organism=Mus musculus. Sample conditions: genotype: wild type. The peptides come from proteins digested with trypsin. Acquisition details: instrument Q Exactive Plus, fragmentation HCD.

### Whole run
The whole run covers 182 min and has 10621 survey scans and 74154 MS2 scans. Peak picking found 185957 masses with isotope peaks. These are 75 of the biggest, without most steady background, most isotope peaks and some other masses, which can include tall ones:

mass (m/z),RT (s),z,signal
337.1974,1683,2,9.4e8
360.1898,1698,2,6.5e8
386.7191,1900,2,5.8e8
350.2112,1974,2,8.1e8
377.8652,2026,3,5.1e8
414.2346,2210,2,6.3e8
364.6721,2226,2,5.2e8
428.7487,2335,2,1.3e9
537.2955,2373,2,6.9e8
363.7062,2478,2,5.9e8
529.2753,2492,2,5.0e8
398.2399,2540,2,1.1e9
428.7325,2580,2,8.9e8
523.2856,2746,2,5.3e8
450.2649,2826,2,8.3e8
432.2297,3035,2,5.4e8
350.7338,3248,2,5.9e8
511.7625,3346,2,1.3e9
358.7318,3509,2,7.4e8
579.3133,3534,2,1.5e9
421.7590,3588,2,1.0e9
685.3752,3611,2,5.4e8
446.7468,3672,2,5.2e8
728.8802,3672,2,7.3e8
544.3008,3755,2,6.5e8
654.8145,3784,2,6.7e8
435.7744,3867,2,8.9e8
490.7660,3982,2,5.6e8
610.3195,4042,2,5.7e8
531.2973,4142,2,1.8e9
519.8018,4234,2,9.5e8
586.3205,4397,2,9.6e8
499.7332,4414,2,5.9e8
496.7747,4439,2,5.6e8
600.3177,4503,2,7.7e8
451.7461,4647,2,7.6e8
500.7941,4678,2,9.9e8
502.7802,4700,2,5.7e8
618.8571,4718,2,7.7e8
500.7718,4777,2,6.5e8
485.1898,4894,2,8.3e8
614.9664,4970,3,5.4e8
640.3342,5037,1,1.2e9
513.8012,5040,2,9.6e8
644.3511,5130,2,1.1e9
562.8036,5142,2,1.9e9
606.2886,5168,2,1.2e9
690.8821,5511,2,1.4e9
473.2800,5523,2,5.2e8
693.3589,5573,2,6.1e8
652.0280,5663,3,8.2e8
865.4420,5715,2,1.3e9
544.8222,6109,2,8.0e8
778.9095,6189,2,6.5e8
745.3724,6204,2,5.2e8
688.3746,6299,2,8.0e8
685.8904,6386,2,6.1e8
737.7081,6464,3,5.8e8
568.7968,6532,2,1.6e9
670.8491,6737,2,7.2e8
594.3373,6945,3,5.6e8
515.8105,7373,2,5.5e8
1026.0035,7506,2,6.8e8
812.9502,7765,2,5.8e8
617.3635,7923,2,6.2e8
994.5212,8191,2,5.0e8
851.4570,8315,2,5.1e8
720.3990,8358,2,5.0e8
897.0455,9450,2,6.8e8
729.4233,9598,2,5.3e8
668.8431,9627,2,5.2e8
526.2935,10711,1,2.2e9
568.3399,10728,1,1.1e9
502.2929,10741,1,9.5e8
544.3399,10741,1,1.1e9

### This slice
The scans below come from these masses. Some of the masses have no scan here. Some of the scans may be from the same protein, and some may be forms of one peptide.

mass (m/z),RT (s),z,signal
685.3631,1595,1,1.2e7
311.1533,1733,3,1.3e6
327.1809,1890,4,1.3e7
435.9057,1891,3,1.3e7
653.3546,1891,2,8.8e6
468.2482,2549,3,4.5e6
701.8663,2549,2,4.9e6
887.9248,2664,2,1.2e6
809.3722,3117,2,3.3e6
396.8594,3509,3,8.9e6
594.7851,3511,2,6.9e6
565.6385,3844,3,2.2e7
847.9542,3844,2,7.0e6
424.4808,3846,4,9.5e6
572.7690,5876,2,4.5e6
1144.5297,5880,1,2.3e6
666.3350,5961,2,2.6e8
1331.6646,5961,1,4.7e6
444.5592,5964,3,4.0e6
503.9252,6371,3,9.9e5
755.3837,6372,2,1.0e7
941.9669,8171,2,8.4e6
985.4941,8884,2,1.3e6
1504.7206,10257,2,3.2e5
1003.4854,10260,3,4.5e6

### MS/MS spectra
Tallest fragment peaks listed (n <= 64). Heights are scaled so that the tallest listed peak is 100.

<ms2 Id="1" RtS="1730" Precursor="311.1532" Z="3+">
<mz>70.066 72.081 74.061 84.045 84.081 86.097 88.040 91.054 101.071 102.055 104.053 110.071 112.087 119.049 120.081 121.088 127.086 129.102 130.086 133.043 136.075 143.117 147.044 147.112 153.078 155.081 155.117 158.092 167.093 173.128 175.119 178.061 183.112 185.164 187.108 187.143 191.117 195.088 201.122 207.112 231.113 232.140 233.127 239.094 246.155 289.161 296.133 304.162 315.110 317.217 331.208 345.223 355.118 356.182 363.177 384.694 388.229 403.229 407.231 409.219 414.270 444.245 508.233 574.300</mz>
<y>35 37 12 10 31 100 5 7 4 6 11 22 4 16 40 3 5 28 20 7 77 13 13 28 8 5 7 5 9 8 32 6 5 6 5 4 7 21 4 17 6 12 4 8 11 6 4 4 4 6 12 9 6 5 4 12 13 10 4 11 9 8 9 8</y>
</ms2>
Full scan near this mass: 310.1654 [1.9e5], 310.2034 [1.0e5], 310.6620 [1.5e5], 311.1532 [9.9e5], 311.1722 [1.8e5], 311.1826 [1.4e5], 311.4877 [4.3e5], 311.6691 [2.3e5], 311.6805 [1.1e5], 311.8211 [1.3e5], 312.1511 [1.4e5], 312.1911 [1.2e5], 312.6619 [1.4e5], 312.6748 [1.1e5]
Peptide: YGHC[Carbamidomethyl]PGLK
Confidence in the match: probable, 95%
Could also be: none close
Fragment ions:
* 147.112 = y1
* 74.061 = y1(2+)
* 317.217 = y3
* 414.270 = y4
* 574.300 = y5
* 356.182 = y6(2+)
* 384.694 = y7(2+)
* 129.102 = y1-H2O
* 130.086 = y1-NH3
* 315.110 = int(C[Carbamidomethyl]PG)
* 355.118 = int(GHC[Carbamidomethyl])
* 70.066 = imm(P)
* 84.081 = imm(K-NH3)
* 86.097 = imm(L/I)
* 110.071 = imm(H)
* 133.043 = imm(C(cam))
* 136.075 = imm(Y)

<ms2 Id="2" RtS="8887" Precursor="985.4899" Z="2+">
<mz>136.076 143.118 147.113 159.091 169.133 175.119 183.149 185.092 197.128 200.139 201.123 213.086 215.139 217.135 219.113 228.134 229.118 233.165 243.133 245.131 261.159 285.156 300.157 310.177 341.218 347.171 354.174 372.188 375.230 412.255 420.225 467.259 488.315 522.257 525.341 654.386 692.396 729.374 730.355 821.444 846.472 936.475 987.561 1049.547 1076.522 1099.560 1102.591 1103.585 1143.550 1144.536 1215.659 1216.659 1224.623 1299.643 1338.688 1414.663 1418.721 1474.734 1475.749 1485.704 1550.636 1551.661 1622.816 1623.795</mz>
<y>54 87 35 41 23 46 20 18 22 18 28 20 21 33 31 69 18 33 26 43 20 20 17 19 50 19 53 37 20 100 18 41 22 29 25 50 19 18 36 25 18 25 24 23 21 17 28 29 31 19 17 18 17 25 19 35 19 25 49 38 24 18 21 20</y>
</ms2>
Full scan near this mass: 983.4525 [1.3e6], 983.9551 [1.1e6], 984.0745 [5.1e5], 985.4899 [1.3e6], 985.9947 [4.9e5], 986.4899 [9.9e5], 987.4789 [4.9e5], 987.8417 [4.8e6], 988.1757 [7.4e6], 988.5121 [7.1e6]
Peptide: [Carbamidomethyl]-LGGSLADSYLDEGFLLDK
Confidence in the match: favoured, 75%
Could also be: something else, outside chance, 25%
Fragment ions:
* 147.113 = y1
* 375.230 = y3
* 488.315 = y4
* 692.396 = y6
* 821.444 = y7
* 936.475 = y8
* 1049.547 = y9
* 1299.643 = y11
* 1414.663 = y12
* 1485.704 = y13
* 228.134 = b2
* 285.156 = b3
* 372.188 = b4
* 354.174 = b4-H2O
* 467.259 = b5-H2O
* 143.118 = a1
* 200.139 = a2
* 300.157 = int(LAD)
* 136.076 = imm(Y)

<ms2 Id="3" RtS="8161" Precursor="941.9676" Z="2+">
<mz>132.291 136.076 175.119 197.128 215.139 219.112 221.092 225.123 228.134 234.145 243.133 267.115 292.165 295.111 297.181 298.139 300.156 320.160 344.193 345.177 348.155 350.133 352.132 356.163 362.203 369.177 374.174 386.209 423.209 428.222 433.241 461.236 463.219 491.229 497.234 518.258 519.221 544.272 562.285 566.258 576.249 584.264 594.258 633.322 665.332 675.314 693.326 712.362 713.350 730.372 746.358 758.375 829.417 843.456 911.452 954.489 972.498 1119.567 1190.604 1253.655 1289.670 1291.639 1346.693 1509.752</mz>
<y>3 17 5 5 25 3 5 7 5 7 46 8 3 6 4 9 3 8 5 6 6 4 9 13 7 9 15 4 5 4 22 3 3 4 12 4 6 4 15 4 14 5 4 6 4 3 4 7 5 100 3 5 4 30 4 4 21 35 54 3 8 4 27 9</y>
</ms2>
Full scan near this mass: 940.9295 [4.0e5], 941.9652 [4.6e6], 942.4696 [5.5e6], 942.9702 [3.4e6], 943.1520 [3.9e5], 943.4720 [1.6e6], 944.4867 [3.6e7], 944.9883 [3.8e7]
Peptide: ELMYGVAFELPAEAQSK
Confidence in the match: secure, 99%
Could also be: none close
Fragment ions:
* 234.145 = y2
* 362.203 = y3
* 433.241 = y4
* 562.285 = y5
* 633.322 = y6
* 730.372 = y7
* 843.456 = y8
* 972.498 = y9
* 1119.567 = y10
* 1190.604 = y11
* 1289.670 = y12
* 1346.693 = y13
* 1509.752 = y14
* 243.133 = b2
* 374.174 = b3
* 594.258 = b5
* 693.326 = b6
* 344.193 = y3-H2O
* 345.177 = y3-NH3
* 544.272 = y5-H2O
* 712.362 = y7-H2O
* 713.350 = y7-NH3
* 954.489 = y9-H2O
* 665.332 = y13-NH3(2+)
* 225.123 = b2-H2O
* 356.163 = b3-H2O
* 519.221 = b4-H2O
* 576.249 = b5-H2O
* 675.314 = b6-H2O
* 746.358 = b7-H2O
* 215.139 = a2
* 219.112 = int(AF)
* 221.092 = int(YG)
* 228.134 = int(GVA)
* 267.115 = int(MY-CO)
* 295.111 = int(MY)
* 298.139 = int(PAE)
* 320.160 = int(YGV)
* 348.155 = int(AFE)
* 352.132 = int(MYG)
* 369.177 = int(PAEA)
* 461.236 = int(AFEL)
* 497.234 = int(PAEAQ)
* 584.264 = int(PAEAQS)
* 136.076 = imm(Y)

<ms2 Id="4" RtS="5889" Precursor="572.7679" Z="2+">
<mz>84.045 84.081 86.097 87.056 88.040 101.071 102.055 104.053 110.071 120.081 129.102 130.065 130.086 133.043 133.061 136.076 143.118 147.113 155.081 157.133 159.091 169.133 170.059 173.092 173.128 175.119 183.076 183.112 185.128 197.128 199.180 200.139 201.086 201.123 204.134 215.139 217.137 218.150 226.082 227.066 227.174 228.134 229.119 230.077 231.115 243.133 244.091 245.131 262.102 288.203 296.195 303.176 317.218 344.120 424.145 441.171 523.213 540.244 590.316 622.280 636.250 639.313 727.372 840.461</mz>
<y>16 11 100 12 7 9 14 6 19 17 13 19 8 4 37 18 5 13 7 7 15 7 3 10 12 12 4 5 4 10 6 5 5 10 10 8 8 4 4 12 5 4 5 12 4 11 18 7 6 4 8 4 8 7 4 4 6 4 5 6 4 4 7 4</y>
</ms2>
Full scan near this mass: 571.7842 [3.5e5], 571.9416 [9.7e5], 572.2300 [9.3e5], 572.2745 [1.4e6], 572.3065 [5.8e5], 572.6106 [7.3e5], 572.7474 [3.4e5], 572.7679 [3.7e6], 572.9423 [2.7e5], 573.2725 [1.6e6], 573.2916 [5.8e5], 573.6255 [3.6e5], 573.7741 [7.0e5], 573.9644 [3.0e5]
Peptide: DNNPVVMLEN
Confidence in the match: secure, 99%
Could also be: none close
Fragment ions:
* 133.061 = y1
* 262.102 = y2
* 230.077 = b2
* 344.120 = b3
* 441.171 = b4
* 540.244 = b5
* 639.313 = b6
* 244.091 = y2-H2O
* 424.145 = b4-NH3
* 523.213 = b5-NH3
* 622.280 = b6-NH3
* 88.040 = a1
* 296.195 = int(PVV)
* 84.045 = imm(E-H2O)
* 86.097 = imm(L/I)
* 87.056 = imm(N)
* 102.055 = imm(E)
* 104.053 = imm(M)

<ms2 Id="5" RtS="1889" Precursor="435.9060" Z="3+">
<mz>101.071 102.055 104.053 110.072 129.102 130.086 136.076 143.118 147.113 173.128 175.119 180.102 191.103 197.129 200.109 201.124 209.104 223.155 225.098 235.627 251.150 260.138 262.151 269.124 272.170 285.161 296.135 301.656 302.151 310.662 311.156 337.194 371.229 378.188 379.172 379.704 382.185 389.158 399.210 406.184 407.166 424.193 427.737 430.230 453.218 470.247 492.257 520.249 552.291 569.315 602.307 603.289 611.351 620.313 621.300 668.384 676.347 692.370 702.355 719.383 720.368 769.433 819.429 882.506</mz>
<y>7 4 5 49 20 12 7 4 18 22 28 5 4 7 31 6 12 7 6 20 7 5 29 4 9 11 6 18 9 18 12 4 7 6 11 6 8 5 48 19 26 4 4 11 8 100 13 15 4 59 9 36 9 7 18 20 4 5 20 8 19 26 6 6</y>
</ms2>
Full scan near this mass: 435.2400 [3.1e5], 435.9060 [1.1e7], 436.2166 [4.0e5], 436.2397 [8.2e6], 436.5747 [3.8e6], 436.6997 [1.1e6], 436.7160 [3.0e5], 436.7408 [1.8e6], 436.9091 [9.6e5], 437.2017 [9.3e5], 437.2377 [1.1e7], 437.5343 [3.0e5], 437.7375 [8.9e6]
Peptide: QGTHITVVAHSR
Confidence in the match: secure, 99%
Could also be: none close
Fragment ions:
* 175.119 = y1
* 262.151 = y2
* 399.210 = y3
* 200.109 = y3(2+)
* 470.247 = y4
* 235.627 = y4(2+)
* 569.315 = y5
* 285.161 = y5(2+)
* 668.384 = y6
* 769.433 = y7
* 424.193 = b4
* 382.185 = y3-NH3
* 191.103 = y3-H2O(2+)
* 453.218 = y4-NH3
* 552.291 = y5-NH3
* 269.124 = b3-H2O
* 406.184 = b4-H2O
* 407.166 = b4-NH3
* 520.249 = b5-NH3
* 260.138 = b5-H2O(2+)
* 620.313 = b6-H2O
* 621.300 = b6-NH3
* 310.662 = b6-H2O(2+)
* 311.156 = b6-NH3(2+)
* 719.383 = b7-H2O
* 720.368 = b7-NH3
* 819.429 = b8-NH3
* 101.071 = a1
* 430.230 = p-NH3(3+)
* 173.128 = int(TV-CO)
* 201.124 = int(TV)
* 209.104 = int(AH)
* 223.155 = int(HI-CO)
* 225.098 = int(HS)
* 251.150 = int(HI)
* 296.135 = int(GTH)
* 371.229 = int(TVVA)
* 110.072 = imm(H)

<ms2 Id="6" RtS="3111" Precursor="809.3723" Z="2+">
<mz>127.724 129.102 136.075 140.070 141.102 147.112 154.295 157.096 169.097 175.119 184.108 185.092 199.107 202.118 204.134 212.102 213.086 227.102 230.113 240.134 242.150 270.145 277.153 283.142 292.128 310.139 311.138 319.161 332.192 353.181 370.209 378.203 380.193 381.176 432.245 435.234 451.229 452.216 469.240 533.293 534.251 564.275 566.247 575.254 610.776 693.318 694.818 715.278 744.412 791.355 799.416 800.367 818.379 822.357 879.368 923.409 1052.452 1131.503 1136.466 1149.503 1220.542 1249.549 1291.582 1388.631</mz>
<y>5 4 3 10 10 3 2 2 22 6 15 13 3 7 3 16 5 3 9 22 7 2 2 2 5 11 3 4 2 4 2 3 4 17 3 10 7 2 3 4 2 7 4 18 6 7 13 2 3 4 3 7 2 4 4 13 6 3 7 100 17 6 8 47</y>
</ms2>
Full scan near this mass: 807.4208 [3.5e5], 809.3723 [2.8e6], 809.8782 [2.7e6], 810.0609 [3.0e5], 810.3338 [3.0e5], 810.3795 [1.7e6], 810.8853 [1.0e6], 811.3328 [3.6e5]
Peptide: QTPAAPETEEEPYR
Confidence in the match: secure, 99%
Could also be: none close
Fragment ions:
* 175.119 = y1
* 435.234 = y3
* 564.275 = y4
* 693.318 = y5
* 822.357 = y6
* 923.409 = y7
* 1052.452 = y8
* 1149.503 = y9
* 575.254 = y9(2+)
* 1220.542 = y10
* 610.776 = y10(2+)
* 1291.582 = y11
* 1388.631 = y12
* 694.818 = y12(2+)
* 230.113 = b2
* 469.240 = b5
* 1131.503 = y9-H2O
* 566.247 = y9-H2O(2+)
* 212.102 = b2-H2O
* 213.086 = b2-NH3
* 310.139 = b3-NH3
* 380.193 = b4-H2O
* 381.176 = b4-NH3
* 451.229 = b5-H2O
* 452.216 = b5-NH3
* 202.118 = a2
* 800.367 = p-H2O(2+)
* 141.102 = int(PA-CO)
* 169.097 = int(PA)
* 199.107 = int(TP)
* 227.102 = int(PE)
* 240.134 = int(PAA)
* 270.145 = int(TPA)
* 715.278 = int(PETEEE)
* 136.075 = imm(Y)
Looks chimeric with: GALQIEQSEESDQGK/2 at m/z 809.88, with y1 147.112, y2 204.134, b3 242.150, y3 332.192, b4 370.209, y5 534.251, y8 879.368, y10 1136.466, y11 1249.549

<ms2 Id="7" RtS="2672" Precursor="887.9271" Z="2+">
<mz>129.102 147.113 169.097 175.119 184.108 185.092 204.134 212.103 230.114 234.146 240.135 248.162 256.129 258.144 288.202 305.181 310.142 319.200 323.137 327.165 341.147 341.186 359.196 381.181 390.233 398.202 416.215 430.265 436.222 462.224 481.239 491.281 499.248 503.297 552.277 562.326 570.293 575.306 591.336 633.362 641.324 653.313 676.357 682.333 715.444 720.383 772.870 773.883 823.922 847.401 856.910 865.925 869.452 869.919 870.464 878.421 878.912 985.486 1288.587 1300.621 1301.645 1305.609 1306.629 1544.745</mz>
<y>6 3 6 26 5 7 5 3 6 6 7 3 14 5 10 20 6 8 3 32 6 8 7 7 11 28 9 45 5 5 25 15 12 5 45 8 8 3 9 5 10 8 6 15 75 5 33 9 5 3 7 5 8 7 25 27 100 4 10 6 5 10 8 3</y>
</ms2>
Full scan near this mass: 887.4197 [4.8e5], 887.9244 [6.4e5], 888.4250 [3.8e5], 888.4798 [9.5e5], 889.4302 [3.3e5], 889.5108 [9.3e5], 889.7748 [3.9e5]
Peptide: QTPAAPETEEEPYRR at M+1
Confidence in the match: secure, 98%
Could also be: none close
Fragment ions:
* 175.119 = y1
* 591.336 = y4
* 720.383 = y5
* 1305.609 = y10
* 653.313 = y10(2+)
* 1544.745 = y13
* 772.870 = y13(2+)
* 230.114 = b2
* 327.165 = b3
* 398.202 = b4
* 1288.587 = y10-NH3
* 212.103 = b2-H2O
* 310.142 = b3-NH3
* 381.181 = b4-NH3
* 878.421 = p-H2O(2+)
* 878.912 = p-NH3(2+)
* 240.135 = int(PAA)

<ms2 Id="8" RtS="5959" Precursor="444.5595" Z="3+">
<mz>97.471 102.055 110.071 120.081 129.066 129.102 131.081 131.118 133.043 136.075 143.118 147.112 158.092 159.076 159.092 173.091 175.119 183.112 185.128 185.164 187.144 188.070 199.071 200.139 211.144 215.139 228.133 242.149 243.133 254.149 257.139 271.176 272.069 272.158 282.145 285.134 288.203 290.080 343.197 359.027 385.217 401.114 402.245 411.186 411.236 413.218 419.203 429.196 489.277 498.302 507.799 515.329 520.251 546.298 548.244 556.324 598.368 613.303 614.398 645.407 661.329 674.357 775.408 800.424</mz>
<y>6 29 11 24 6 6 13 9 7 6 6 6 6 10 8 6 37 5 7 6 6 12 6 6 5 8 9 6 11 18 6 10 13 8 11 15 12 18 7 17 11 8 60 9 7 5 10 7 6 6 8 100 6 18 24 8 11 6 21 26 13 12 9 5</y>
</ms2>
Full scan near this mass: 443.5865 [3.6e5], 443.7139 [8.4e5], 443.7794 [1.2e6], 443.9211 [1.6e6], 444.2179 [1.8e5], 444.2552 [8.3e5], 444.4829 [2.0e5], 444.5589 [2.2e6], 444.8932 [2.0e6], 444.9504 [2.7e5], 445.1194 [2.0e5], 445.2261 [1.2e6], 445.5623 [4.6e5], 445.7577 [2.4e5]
Peptide: EGIEC[Carbamidomethyl]EVINLR
Confidence in the match: secure, 99%
Could also be: none close
Fragment ions:
* 175.119 = y1
* 288.203 = y2
* 402.245 = y3
* 515.329 = y4
* 614.398 = y5
* 429.196 = b4
* 158.092 = y1-NH3
* 271.176 = y2-NH3
* 385.217 = y3-NH3
* 498.302 = y4-NH3
* 282.145 = b3-H2O
* 411.186 = b4-H2O
* 102.055 = a1
* 159.076 = a2
* 272.158 = a3
* 200.139 = int(IN-CO)
* 215.139 = int(IE-CO)
* 228.133 = int(IN)
* 243.133 = int(IE)
* 272.069 = int(EC[Carbamidomethyl]-H2O)
* 290.080 = int(EC[Carbamidomethyl])
* 133.043 = imm(C(cam))
Looks chimeric with: SALALVTGAGSGIGR/3 at m/z 443.92, with b4 343.197, y5 489.277, y6 546.298, y8 674.357, y9 775.408

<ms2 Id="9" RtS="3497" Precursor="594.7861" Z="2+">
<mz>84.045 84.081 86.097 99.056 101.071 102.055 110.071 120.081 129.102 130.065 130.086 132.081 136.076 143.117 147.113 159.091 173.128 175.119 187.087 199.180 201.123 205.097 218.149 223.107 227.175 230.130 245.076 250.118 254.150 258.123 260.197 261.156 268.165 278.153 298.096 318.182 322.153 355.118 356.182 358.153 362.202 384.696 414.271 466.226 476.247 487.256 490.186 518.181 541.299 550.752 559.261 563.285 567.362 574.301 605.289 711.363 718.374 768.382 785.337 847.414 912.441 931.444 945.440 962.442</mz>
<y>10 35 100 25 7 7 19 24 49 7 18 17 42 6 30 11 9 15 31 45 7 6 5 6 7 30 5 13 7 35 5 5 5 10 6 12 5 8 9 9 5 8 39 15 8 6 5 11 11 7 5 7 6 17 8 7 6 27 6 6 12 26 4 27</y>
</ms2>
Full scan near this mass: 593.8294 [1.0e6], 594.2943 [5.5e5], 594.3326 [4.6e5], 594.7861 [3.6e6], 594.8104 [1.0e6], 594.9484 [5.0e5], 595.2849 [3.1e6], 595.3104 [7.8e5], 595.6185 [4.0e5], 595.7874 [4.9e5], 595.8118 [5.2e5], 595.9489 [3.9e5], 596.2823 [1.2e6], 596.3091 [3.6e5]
Relative to scan 1, the neutral mass is about 257.12 Da heavier. The peaks in common include that scan's y1, y4, y5, y6(2+) and y7(2+).
Peptide: AWYGHC[Carbamidomethyl]PGLK
Confidence in the match: secure, 99%
Could also be: none close
Fragment ions:
* 147.113 = y1
* 260.197 = y2
* 414.271 = y4
* 574.301 = y5
* 711.363 = y6
* 356.182 = y6(2+)
* 768.382 = y7
* 384.696 = y7(2+)
* 931.444 = y8
* 466.226 = y8(2+)
* 559.261 = y9(2+)
* 258.123 = b2
* 129.102 = y1-H2O
* 130.086 = y1-NH3
* 550.752 = y9-NH3(2+)
* 230.130 = a2
* 268.165 = int(PGL)
* 298.096 = int(HC[Carbamidomethyl])
* 355.118 = int(GHC[Carbamidomethyl])
* 358.153 = int(YGH)
* 518.181 = int(YGHC[Carbamidomethyl])
* 84.081 = imm(K-NH3)
* 86.097 = imm(L/I)
* 110.071 = imm(H)
* 136.076 = imm(Y)
* 159.091 = imm(W)

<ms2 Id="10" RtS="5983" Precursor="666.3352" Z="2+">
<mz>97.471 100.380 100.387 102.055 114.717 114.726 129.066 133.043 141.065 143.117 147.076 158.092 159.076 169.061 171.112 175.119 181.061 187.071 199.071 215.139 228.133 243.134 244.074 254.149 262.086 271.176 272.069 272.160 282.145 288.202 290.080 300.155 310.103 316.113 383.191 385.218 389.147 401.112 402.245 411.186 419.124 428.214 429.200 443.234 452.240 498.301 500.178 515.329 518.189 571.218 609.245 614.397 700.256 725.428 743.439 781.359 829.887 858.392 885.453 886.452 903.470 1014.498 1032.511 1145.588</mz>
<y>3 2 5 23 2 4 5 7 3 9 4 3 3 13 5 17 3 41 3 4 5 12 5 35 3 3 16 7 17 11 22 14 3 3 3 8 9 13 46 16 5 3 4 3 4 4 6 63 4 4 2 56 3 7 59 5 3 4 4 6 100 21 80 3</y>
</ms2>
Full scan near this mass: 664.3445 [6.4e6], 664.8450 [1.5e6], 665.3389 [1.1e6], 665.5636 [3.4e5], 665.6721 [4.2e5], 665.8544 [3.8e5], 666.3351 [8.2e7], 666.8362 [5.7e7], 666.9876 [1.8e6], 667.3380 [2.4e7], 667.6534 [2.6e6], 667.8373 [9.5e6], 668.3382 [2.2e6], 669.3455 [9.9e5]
The same neutral mass as scan 8, at another charge and at about the same time. The peaks in common include that scan's b4, y1, y2, y3, y4 and y5.
Peptide: EGIEC[Carbamidomethyl]EVINLR
Confidence in the match: secure, 99%
Could also be: none close
Fragment ions:
* 175.119 = y1
* 288.202 = y2
* 402.245 = y3
* 515.329 = y4
* 614.397 = y5
* 743.439 = y6
* 903.470 = y7
* 452.240 = y7(2+)
* 1032.511 = y8
* 1145.588 = y9
* 187.071 = b2
* 300.155 = b3
* 429.200 = b4
* 158.092 = y1-NH3
* 271.176 = y2-NH3
* 385.218 = y3-NH3
* 498.301 = y4-NH3
* 725.428 = y6-H2O
* 885.453 = y7-H2O
* 443.234 = y7-H2O(2+)
* 1014.498 = y8-H2O
* 169.061 = b2-H2O
* 282.145 = b3-H2O
* 411.186 = b4-H2O
* 571.218 = b5-H2O
* 700.256 = b6-H2O
* 102.055 = a1
* 159.076 = a2
* 272.160 = a3
* 143.117 = int(GI-CO)
* 171.112 = int(GI)
* 215.139 = int(IE-CO)
* 228.133 = int(IN)
* 243.134 = int(IE)
* 262.086 = int(EC[Carbamidomethyl]-CO)
* 272.069 = int(EC[Carbamidomethyl]-H2O)
* 290.080 = int(EC[Carbamidomethyl])
* 389.147 = int(C[Carbamidomethyl]EV)
* 401.112 = int(EC[Carbamidomethyl]E-H2O)
* 419.124 = int(EC[Carbamidomethyl]E)
* 518.189 = int(EC[Carbamidomethyl]EV)
* 133.043 = imm(C(cam))

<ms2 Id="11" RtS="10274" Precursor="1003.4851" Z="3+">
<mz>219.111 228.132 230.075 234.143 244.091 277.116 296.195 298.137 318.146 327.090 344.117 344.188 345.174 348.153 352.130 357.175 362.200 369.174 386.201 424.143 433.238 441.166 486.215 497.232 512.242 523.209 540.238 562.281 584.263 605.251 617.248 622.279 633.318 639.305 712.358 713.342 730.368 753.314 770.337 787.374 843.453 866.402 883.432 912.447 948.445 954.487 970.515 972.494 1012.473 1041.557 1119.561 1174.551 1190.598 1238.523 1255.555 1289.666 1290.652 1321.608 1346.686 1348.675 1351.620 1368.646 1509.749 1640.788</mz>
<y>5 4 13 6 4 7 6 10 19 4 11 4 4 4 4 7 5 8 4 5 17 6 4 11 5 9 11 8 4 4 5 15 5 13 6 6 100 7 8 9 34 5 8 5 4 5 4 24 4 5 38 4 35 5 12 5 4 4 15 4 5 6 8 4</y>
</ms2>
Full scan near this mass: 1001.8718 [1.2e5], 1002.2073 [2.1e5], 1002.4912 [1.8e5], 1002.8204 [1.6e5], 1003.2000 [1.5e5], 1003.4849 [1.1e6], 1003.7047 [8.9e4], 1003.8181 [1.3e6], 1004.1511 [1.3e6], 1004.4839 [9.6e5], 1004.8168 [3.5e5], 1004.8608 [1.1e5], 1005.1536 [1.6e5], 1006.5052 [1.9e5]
Against scan 3, the neutral mass is about 1125.51 Da heavier. Recurring here: scan 3's y7, y8, y9, y10, y11, y12, y13 and y14. Moved by the same mass: that scan's b2 to 1368.646 (b12 here).
Peptide: DNNPVVMLENELMYGVAFELPAEAQSK
Confidence in the match: secure, 98%
Could also be: none close
Fragment ions:
* 234.143 = y2
* 362.200 = y3
* 433.238 = y4
* 562.281 = y5
* 633.318 = y6
* 730.368 = y7
* 843.453 = y8
* 972.494 = y9
* 1119.561 = y10
* 1190.598 = y11
* 1289.666 = y12
* 1346.686 = y13
* 1509.749 = y14
* 1640.788 = y15
* 230.075 = b2
* 344.117 = b3
* 441.166 = b4
* 540.238 = b5
* 639.305 = b6
* 883.432 = b8
* 1012.473 = b9
* 1255.555 = b11
* 1368.646 = b12
* 344.188 = y3-H2O
* 345.174 = y3-NH3
* 712.358 = y7-H2O
* 713.342 = y7-NH3
* 357.175 = y7-NH3(2+)
* 954.487 = y9-H2O
* 327.090 = b3-NH3
* 424.143 = b4-NH3
* 523.209 = b5-NH3
* 622.279 = b6-NH3
* 753.314 = b7-NH3
* 866.402 = b8-NH3
* 1238.523 = b11-NH3
* 1351.620 = b12-NH3
* 512.242 = a5
* 219.111 = int(AF)
* 228.132 = int(GVA)
* 244.091 = int(EN)
* 277.116 = int(FE)
* 296.195 = int(PVV)
* 298.137 = int(PAE)
* 348.153 = int(AFE)
* 352.130 = int(MYG)
* 369.174 = int(PAEA)
* 486.215 = int(LENE)
* 497.232 = int(PAEAQ)
* 584.263 = int(PAEAQS)

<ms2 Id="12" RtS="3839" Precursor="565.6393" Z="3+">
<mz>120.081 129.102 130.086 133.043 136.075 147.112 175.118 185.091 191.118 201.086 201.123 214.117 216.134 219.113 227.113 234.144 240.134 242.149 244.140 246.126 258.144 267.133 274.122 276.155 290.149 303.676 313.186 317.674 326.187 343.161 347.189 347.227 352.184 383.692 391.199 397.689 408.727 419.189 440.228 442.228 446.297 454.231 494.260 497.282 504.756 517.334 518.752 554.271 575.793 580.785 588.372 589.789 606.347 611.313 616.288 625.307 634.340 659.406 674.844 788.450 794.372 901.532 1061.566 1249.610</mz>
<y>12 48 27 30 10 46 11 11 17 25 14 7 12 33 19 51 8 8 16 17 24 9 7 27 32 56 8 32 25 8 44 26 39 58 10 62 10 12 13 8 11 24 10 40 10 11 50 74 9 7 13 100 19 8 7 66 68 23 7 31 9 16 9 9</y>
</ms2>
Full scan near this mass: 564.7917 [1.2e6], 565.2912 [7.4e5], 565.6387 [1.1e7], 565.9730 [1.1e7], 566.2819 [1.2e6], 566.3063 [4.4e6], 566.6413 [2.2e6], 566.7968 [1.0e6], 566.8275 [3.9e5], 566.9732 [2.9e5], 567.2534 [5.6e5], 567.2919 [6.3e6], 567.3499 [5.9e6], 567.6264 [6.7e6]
Peptide: SRPVGHC[Carbamidomethyl]LEAAAVLSK
Confidence in the match: secure, 99%
Could also be: none close
Fragment ions:
* 147.112 = y1
* 234.144 = y2
* 347.227 = y3
* 446.297 = y4
* 517.334 = y5
* 588.372 = y6
* 659.406 = y7
* 788.450 = y8
* 901.532 = y9
* 1061.566 = y10
* 244.140 = b2
* 497.282 = b5
* 634.340 = b6
* 317.674 = b6(2+)
* 794.372 = b7
* 397.689 = b7(2+)
* 454.231 = b8(2+)
* 518.752 = b9(2+)
* 554.271 = b10(2+)
* 589.789 = b11(2+)
* 1249.610 = b12
* 625.307 = b12(2+)
* 674.844 = b13(2+)
* 129.102 = y1-H2O
* 130.086 = y1-NH3
* 216.134 = y2-H2O
* 227.113 = b2-NH3
* 580.785 = b11-H2O(2+)
* 606.347 = a6
* 201.086 = int(EA)
* 201.123 = int(LS)
* 214.117 = int(AAA)
* 242.149 = int(AAV)
* 246.126 = int(C[Carbamidomethyl]L-CO)
* 274.122 = int(C[Carbamidomethyl]L)
* 313.186 = int(AAAV)
* 343.161 = int(EAAA)
* 133.043 = imm(C(cam))

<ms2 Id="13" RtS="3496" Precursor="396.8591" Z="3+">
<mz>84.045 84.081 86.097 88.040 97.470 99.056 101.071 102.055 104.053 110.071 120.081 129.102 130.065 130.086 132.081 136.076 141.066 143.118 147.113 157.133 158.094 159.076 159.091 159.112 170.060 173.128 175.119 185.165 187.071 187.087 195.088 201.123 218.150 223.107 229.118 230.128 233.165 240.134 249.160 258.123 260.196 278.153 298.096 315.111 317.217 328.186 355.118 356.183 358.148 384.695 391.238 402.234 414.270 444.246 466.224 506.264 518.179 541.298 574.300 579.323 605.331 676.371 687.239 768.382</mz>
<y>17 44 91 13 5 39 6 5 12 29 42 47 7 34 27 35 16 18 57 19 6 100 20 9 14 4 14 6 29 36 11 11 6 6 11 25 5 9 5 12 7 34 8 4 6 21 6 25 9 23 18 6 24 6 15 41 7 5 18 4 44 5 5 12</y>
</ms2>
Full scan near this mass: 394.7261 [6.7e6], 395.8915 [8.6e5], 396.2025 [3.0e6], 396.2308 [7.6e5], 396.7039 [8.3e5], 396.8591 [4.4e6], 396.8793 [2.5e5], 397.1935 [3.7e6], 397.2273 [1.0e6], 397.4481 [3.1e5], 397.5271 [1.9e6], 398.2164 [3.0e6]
Same neutral mass as scan 9, at another charge and at about the same time. Shared peaks include that scan's y1, y2, y4, y5, y6(2+), y7, y7(2+) and y8(2+).
Peptide: AWYGHC[Carbamidomethyl]PGLK
Confidence in the match: secure, 99%
Could also be: none close
Fragment ions:
* 147.113 = y1
* 260.196 = y2
* 317.217 = y3
* 159.112 = y3(2+)
* 414.270 = y4
* 574.300 = y5
* 356.183 = y6(2+)
* 768.382 = y7
* 384.695 = y7(2+)
* 466.224 = y8(2+)
* 258.123 = b2
* 129.102 = y1-H2O
* 130.086 = y1-NH3
* 230.128 = a2
* 315.111 = int(C[Carbamidomethyl]PG)
* 355.118 = int(GHC[Carbamidomethyl])
* 358.148 = int(YGH)
* 518.179 = int(YGHC[Carbamidomethyl])
* 84.081 = imm(K-NH3)
* 86.097 = imm(L/I)
* 110.071 = imm(H)
* 136.076 = imm(Y)
* 159.091 = imm(W)

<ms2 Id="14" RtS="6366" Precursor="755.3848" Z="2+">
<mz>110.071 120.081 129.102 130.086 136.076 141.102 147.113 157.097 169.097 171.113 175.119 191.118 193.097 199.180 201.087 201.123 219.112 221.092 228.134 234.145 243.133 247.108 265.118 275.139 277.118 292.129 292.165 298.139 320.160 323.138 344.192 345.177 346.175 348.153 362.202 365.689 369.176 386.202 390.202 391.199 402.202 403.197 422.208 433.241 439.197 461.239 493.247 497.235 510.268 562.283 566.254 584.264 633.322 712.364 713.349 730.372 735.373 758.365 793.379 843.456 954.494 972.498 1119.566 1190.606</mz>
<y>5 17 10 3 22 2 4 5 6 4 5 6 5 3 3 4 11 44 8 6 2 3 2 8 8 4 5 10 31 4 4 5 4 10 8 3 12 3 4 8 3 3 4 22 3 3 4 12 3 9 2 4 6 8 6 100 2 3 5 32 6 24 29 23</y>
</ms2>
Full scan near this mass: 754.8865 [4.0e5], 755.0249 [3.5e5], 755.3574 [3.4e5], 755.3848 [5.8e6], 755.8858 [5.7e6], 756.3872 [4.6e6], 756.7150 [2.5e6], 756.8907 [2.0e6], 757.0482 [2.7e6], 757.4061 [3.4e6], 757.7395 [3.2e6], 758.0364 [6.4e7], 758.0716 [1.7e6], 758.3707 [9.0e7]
Relative to scan 3, the neutral mass is about 373.17 Da lighter. Shared peaks include scan 3's y4, y5, y6, y7, y8, y9, y10 and y11. Shifted by that mass: that scan's b5 to 221.092 (b2 here), b6 to 320.160 (b3 here).
Peptide: YGVAFELPAEAQSK
Confidence in the match: secure, 99%
Could also be: none close
Fragment ions:
* 147.113 = y1
* 234.145 = y2
* 362.202 = y3
* 433.241 = y4
* 562.283 = y5
* 633.322 = y6
* 730.372 = y7
* 365.689 = y7(2+)
* 843.456 = y8
* 972.498 = y9
* 1119.566 = y10
* 1190.606 = y11
* 221.092 = b2
* 320.160 = b3
* 391.199 = b4
* 129.102 = y1-H2O
* 130.086 = y1-NH3
* 344.192 = y3-H2O
* 345.177 = y3-NH3
* 712.364 = y7-H2O
* 713.349 = y7-NH3
* 954.494 = y9-H2O
* 193.097 = a2
* 292.165 = a3
* 141.102 = int(PA-CO)
* 157.097 = int(GV)
* 169.097 = int(PA)
* 171.113 = int(VA)
* 191.118 = int(AF-CO)
* 201.087 = int(AE)
* 219.112 = int(AF)
* 228.134 = int(GVA)
* 243.133 = int(EL)
* 277.118 = int(FE)
* 298.139 = int(PAE)
* 348.153 = int(AFE)
* 369.176 = int(PAEA)
* 390.202 = int(FEL)
* 461.239 = int(AFEL)
* 497.235 = int(PAEAQ)
* 584.264 = int(PAEAQS)
* 120.081 = imm(F)
* 136.076 = imm(Y)

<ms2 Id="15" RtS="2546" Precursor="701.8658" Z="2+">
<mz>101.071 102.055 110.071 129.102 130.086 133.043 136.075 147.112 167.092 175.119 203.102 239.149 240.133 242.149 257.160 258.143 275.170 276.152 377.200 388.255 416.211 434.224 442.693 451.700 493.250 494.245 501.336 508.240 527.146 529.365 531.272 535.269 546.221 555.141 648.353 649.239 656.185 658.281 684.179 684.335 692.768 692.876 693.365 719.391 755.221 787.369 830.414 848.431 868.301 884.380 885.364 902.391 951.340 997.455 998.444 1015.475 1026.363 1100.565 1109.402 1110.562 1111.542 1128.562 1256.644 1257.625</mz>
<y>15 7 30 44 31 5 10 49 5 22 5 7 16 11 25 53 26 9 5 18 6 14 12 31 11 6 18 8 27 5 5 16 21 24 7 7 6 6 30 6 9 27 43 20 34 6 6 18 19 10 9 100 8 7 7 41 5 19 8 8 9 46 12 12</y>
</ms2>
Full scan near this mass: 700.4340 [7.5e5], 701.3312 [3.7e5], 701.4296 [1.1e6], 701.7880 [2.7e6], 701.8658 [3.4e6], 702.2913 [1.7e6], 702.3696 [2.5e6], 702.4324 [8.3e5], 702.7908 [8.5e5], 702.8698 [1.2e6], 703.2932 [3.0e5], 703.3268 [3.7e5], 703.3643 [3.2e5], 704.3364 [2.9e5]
Peptide: QRENTASDILQK
Confidence in the match: probable, 90%
Could also be: none close
Fragment ions:
* 147.112 = y1
* 275.170 = y2
* 388.255 = y3
* 501.336 = y4
* 787.369 = b7
* 902.391 = b8
* 451.700 = b8(2+)
* 1015.475 = b9
* 508.240 = b9(2+)
* 1128.562 = b10
* 129.102 = y1-H2O
* 130.086 = y1-NH3
* 257.160 = y2-H2O
* 258.143 = y2-NH3
* 1100.565 = y10-H2O
* 1257.625 = y11-NH3
* 884.380 = b8-H2O
* 885.364 = b8-NH3
* 442.693 = b8-H2O(2+)
* 997.455 = b9-H2O
* 998.444 = b9-NH3
* 1110.562 = b10-H2O
* 1111.542 = b10-NH3
* 101.071 = a1
* 242.149 = int(LQ)
* 102.055 = imm(E)

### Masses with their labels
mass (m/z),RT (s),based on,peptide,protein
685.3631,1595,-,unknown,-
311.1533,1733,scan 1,YGHC[Carbamidomethyl]PGLK,Pdhb
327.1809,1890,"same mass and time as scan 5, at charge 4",QGTHITVVAHSR,Pdhb
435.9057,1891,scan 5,QGTHITVVAHSR,Pdhb
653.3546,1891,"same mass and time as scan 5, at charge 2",QGTHITVVAHSR,Pdhb
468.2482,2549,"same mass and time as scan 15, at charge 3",QRENTASDILQK,Dnajc11
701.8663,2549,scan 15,QRENTASDILQK,Dnajc11
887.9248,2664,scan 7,QTPAAPETEEEPYRR at M+1,Mtx1
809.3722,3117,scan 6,QTPAAPETEEEPYR,Mtx1
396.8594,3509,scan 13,AWYGHC[Carbamidomethyl]PGLK,Pdhb
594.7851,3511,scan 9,AWYGHC[Carbamidomethyl]PGLK,Pdhb
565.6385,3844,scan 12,SRPVGHC[Carbamidomethyl]LEAAAVLSK,Pdhb
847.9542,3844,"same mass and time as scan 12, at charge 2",SRPVGHC[Carbamidomethyl]LEAAAVLSK,Pdhb
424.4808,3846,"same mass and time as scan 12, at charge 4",SRPVGHC[Carbamidomethyl]LEAAAVLSK,Pdhb
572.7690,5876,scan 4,DNNPVVMLEN,Pdhb
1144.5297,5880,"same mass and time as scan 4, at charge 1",DNNPVVMLEN,Pdhb
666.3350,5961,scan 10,EGIEC[Carbamidomethyl]EVINLR,Pdhb
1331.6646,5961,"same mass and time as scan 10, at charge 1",EGIEC[Carbamidomethyl]EVINLR,Pdhb
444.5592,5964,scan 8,EGIEC[Carbamidomethyl]EVINLR,Pdhb
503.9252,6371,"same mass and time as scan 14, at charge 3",YGVAFELPAEAQSK,Pdhb
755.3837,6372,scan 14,YGVAFELPAEAQSK,Pdhb
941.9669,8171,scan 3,ELMYGVAFELPAEAQSK,Pdhb
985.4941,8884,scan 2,[Carbamidomethyl]-LGGSLADSYLDEGFLLDK (uncertain),"Cct2, if the peptide is right"
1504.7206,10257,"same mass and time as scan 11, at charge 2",DNNPVVMLENELMYGVAFELPAEAQSK,Pdhb
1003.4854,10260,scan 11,DNNPVVMLENELMYGVAFELPAEAQSK,Pdhb

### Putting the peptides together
- Scans 1, 3, 4, 5, 8, 9, 10, 11, 12, 13 and 14: 9 peptides of Pyruvate dehydrogenase E1 component subunit beta, mitochondrial (Pdhb, Q9D051). These scans cover residues 164-173, 193-219 and 233-269 of its 359 residues.
- Scans 6 and 7: 2 peptides of Metaxin-1 (Mtx1, P47802). These scans cover residues 254-268 of its 317 residues.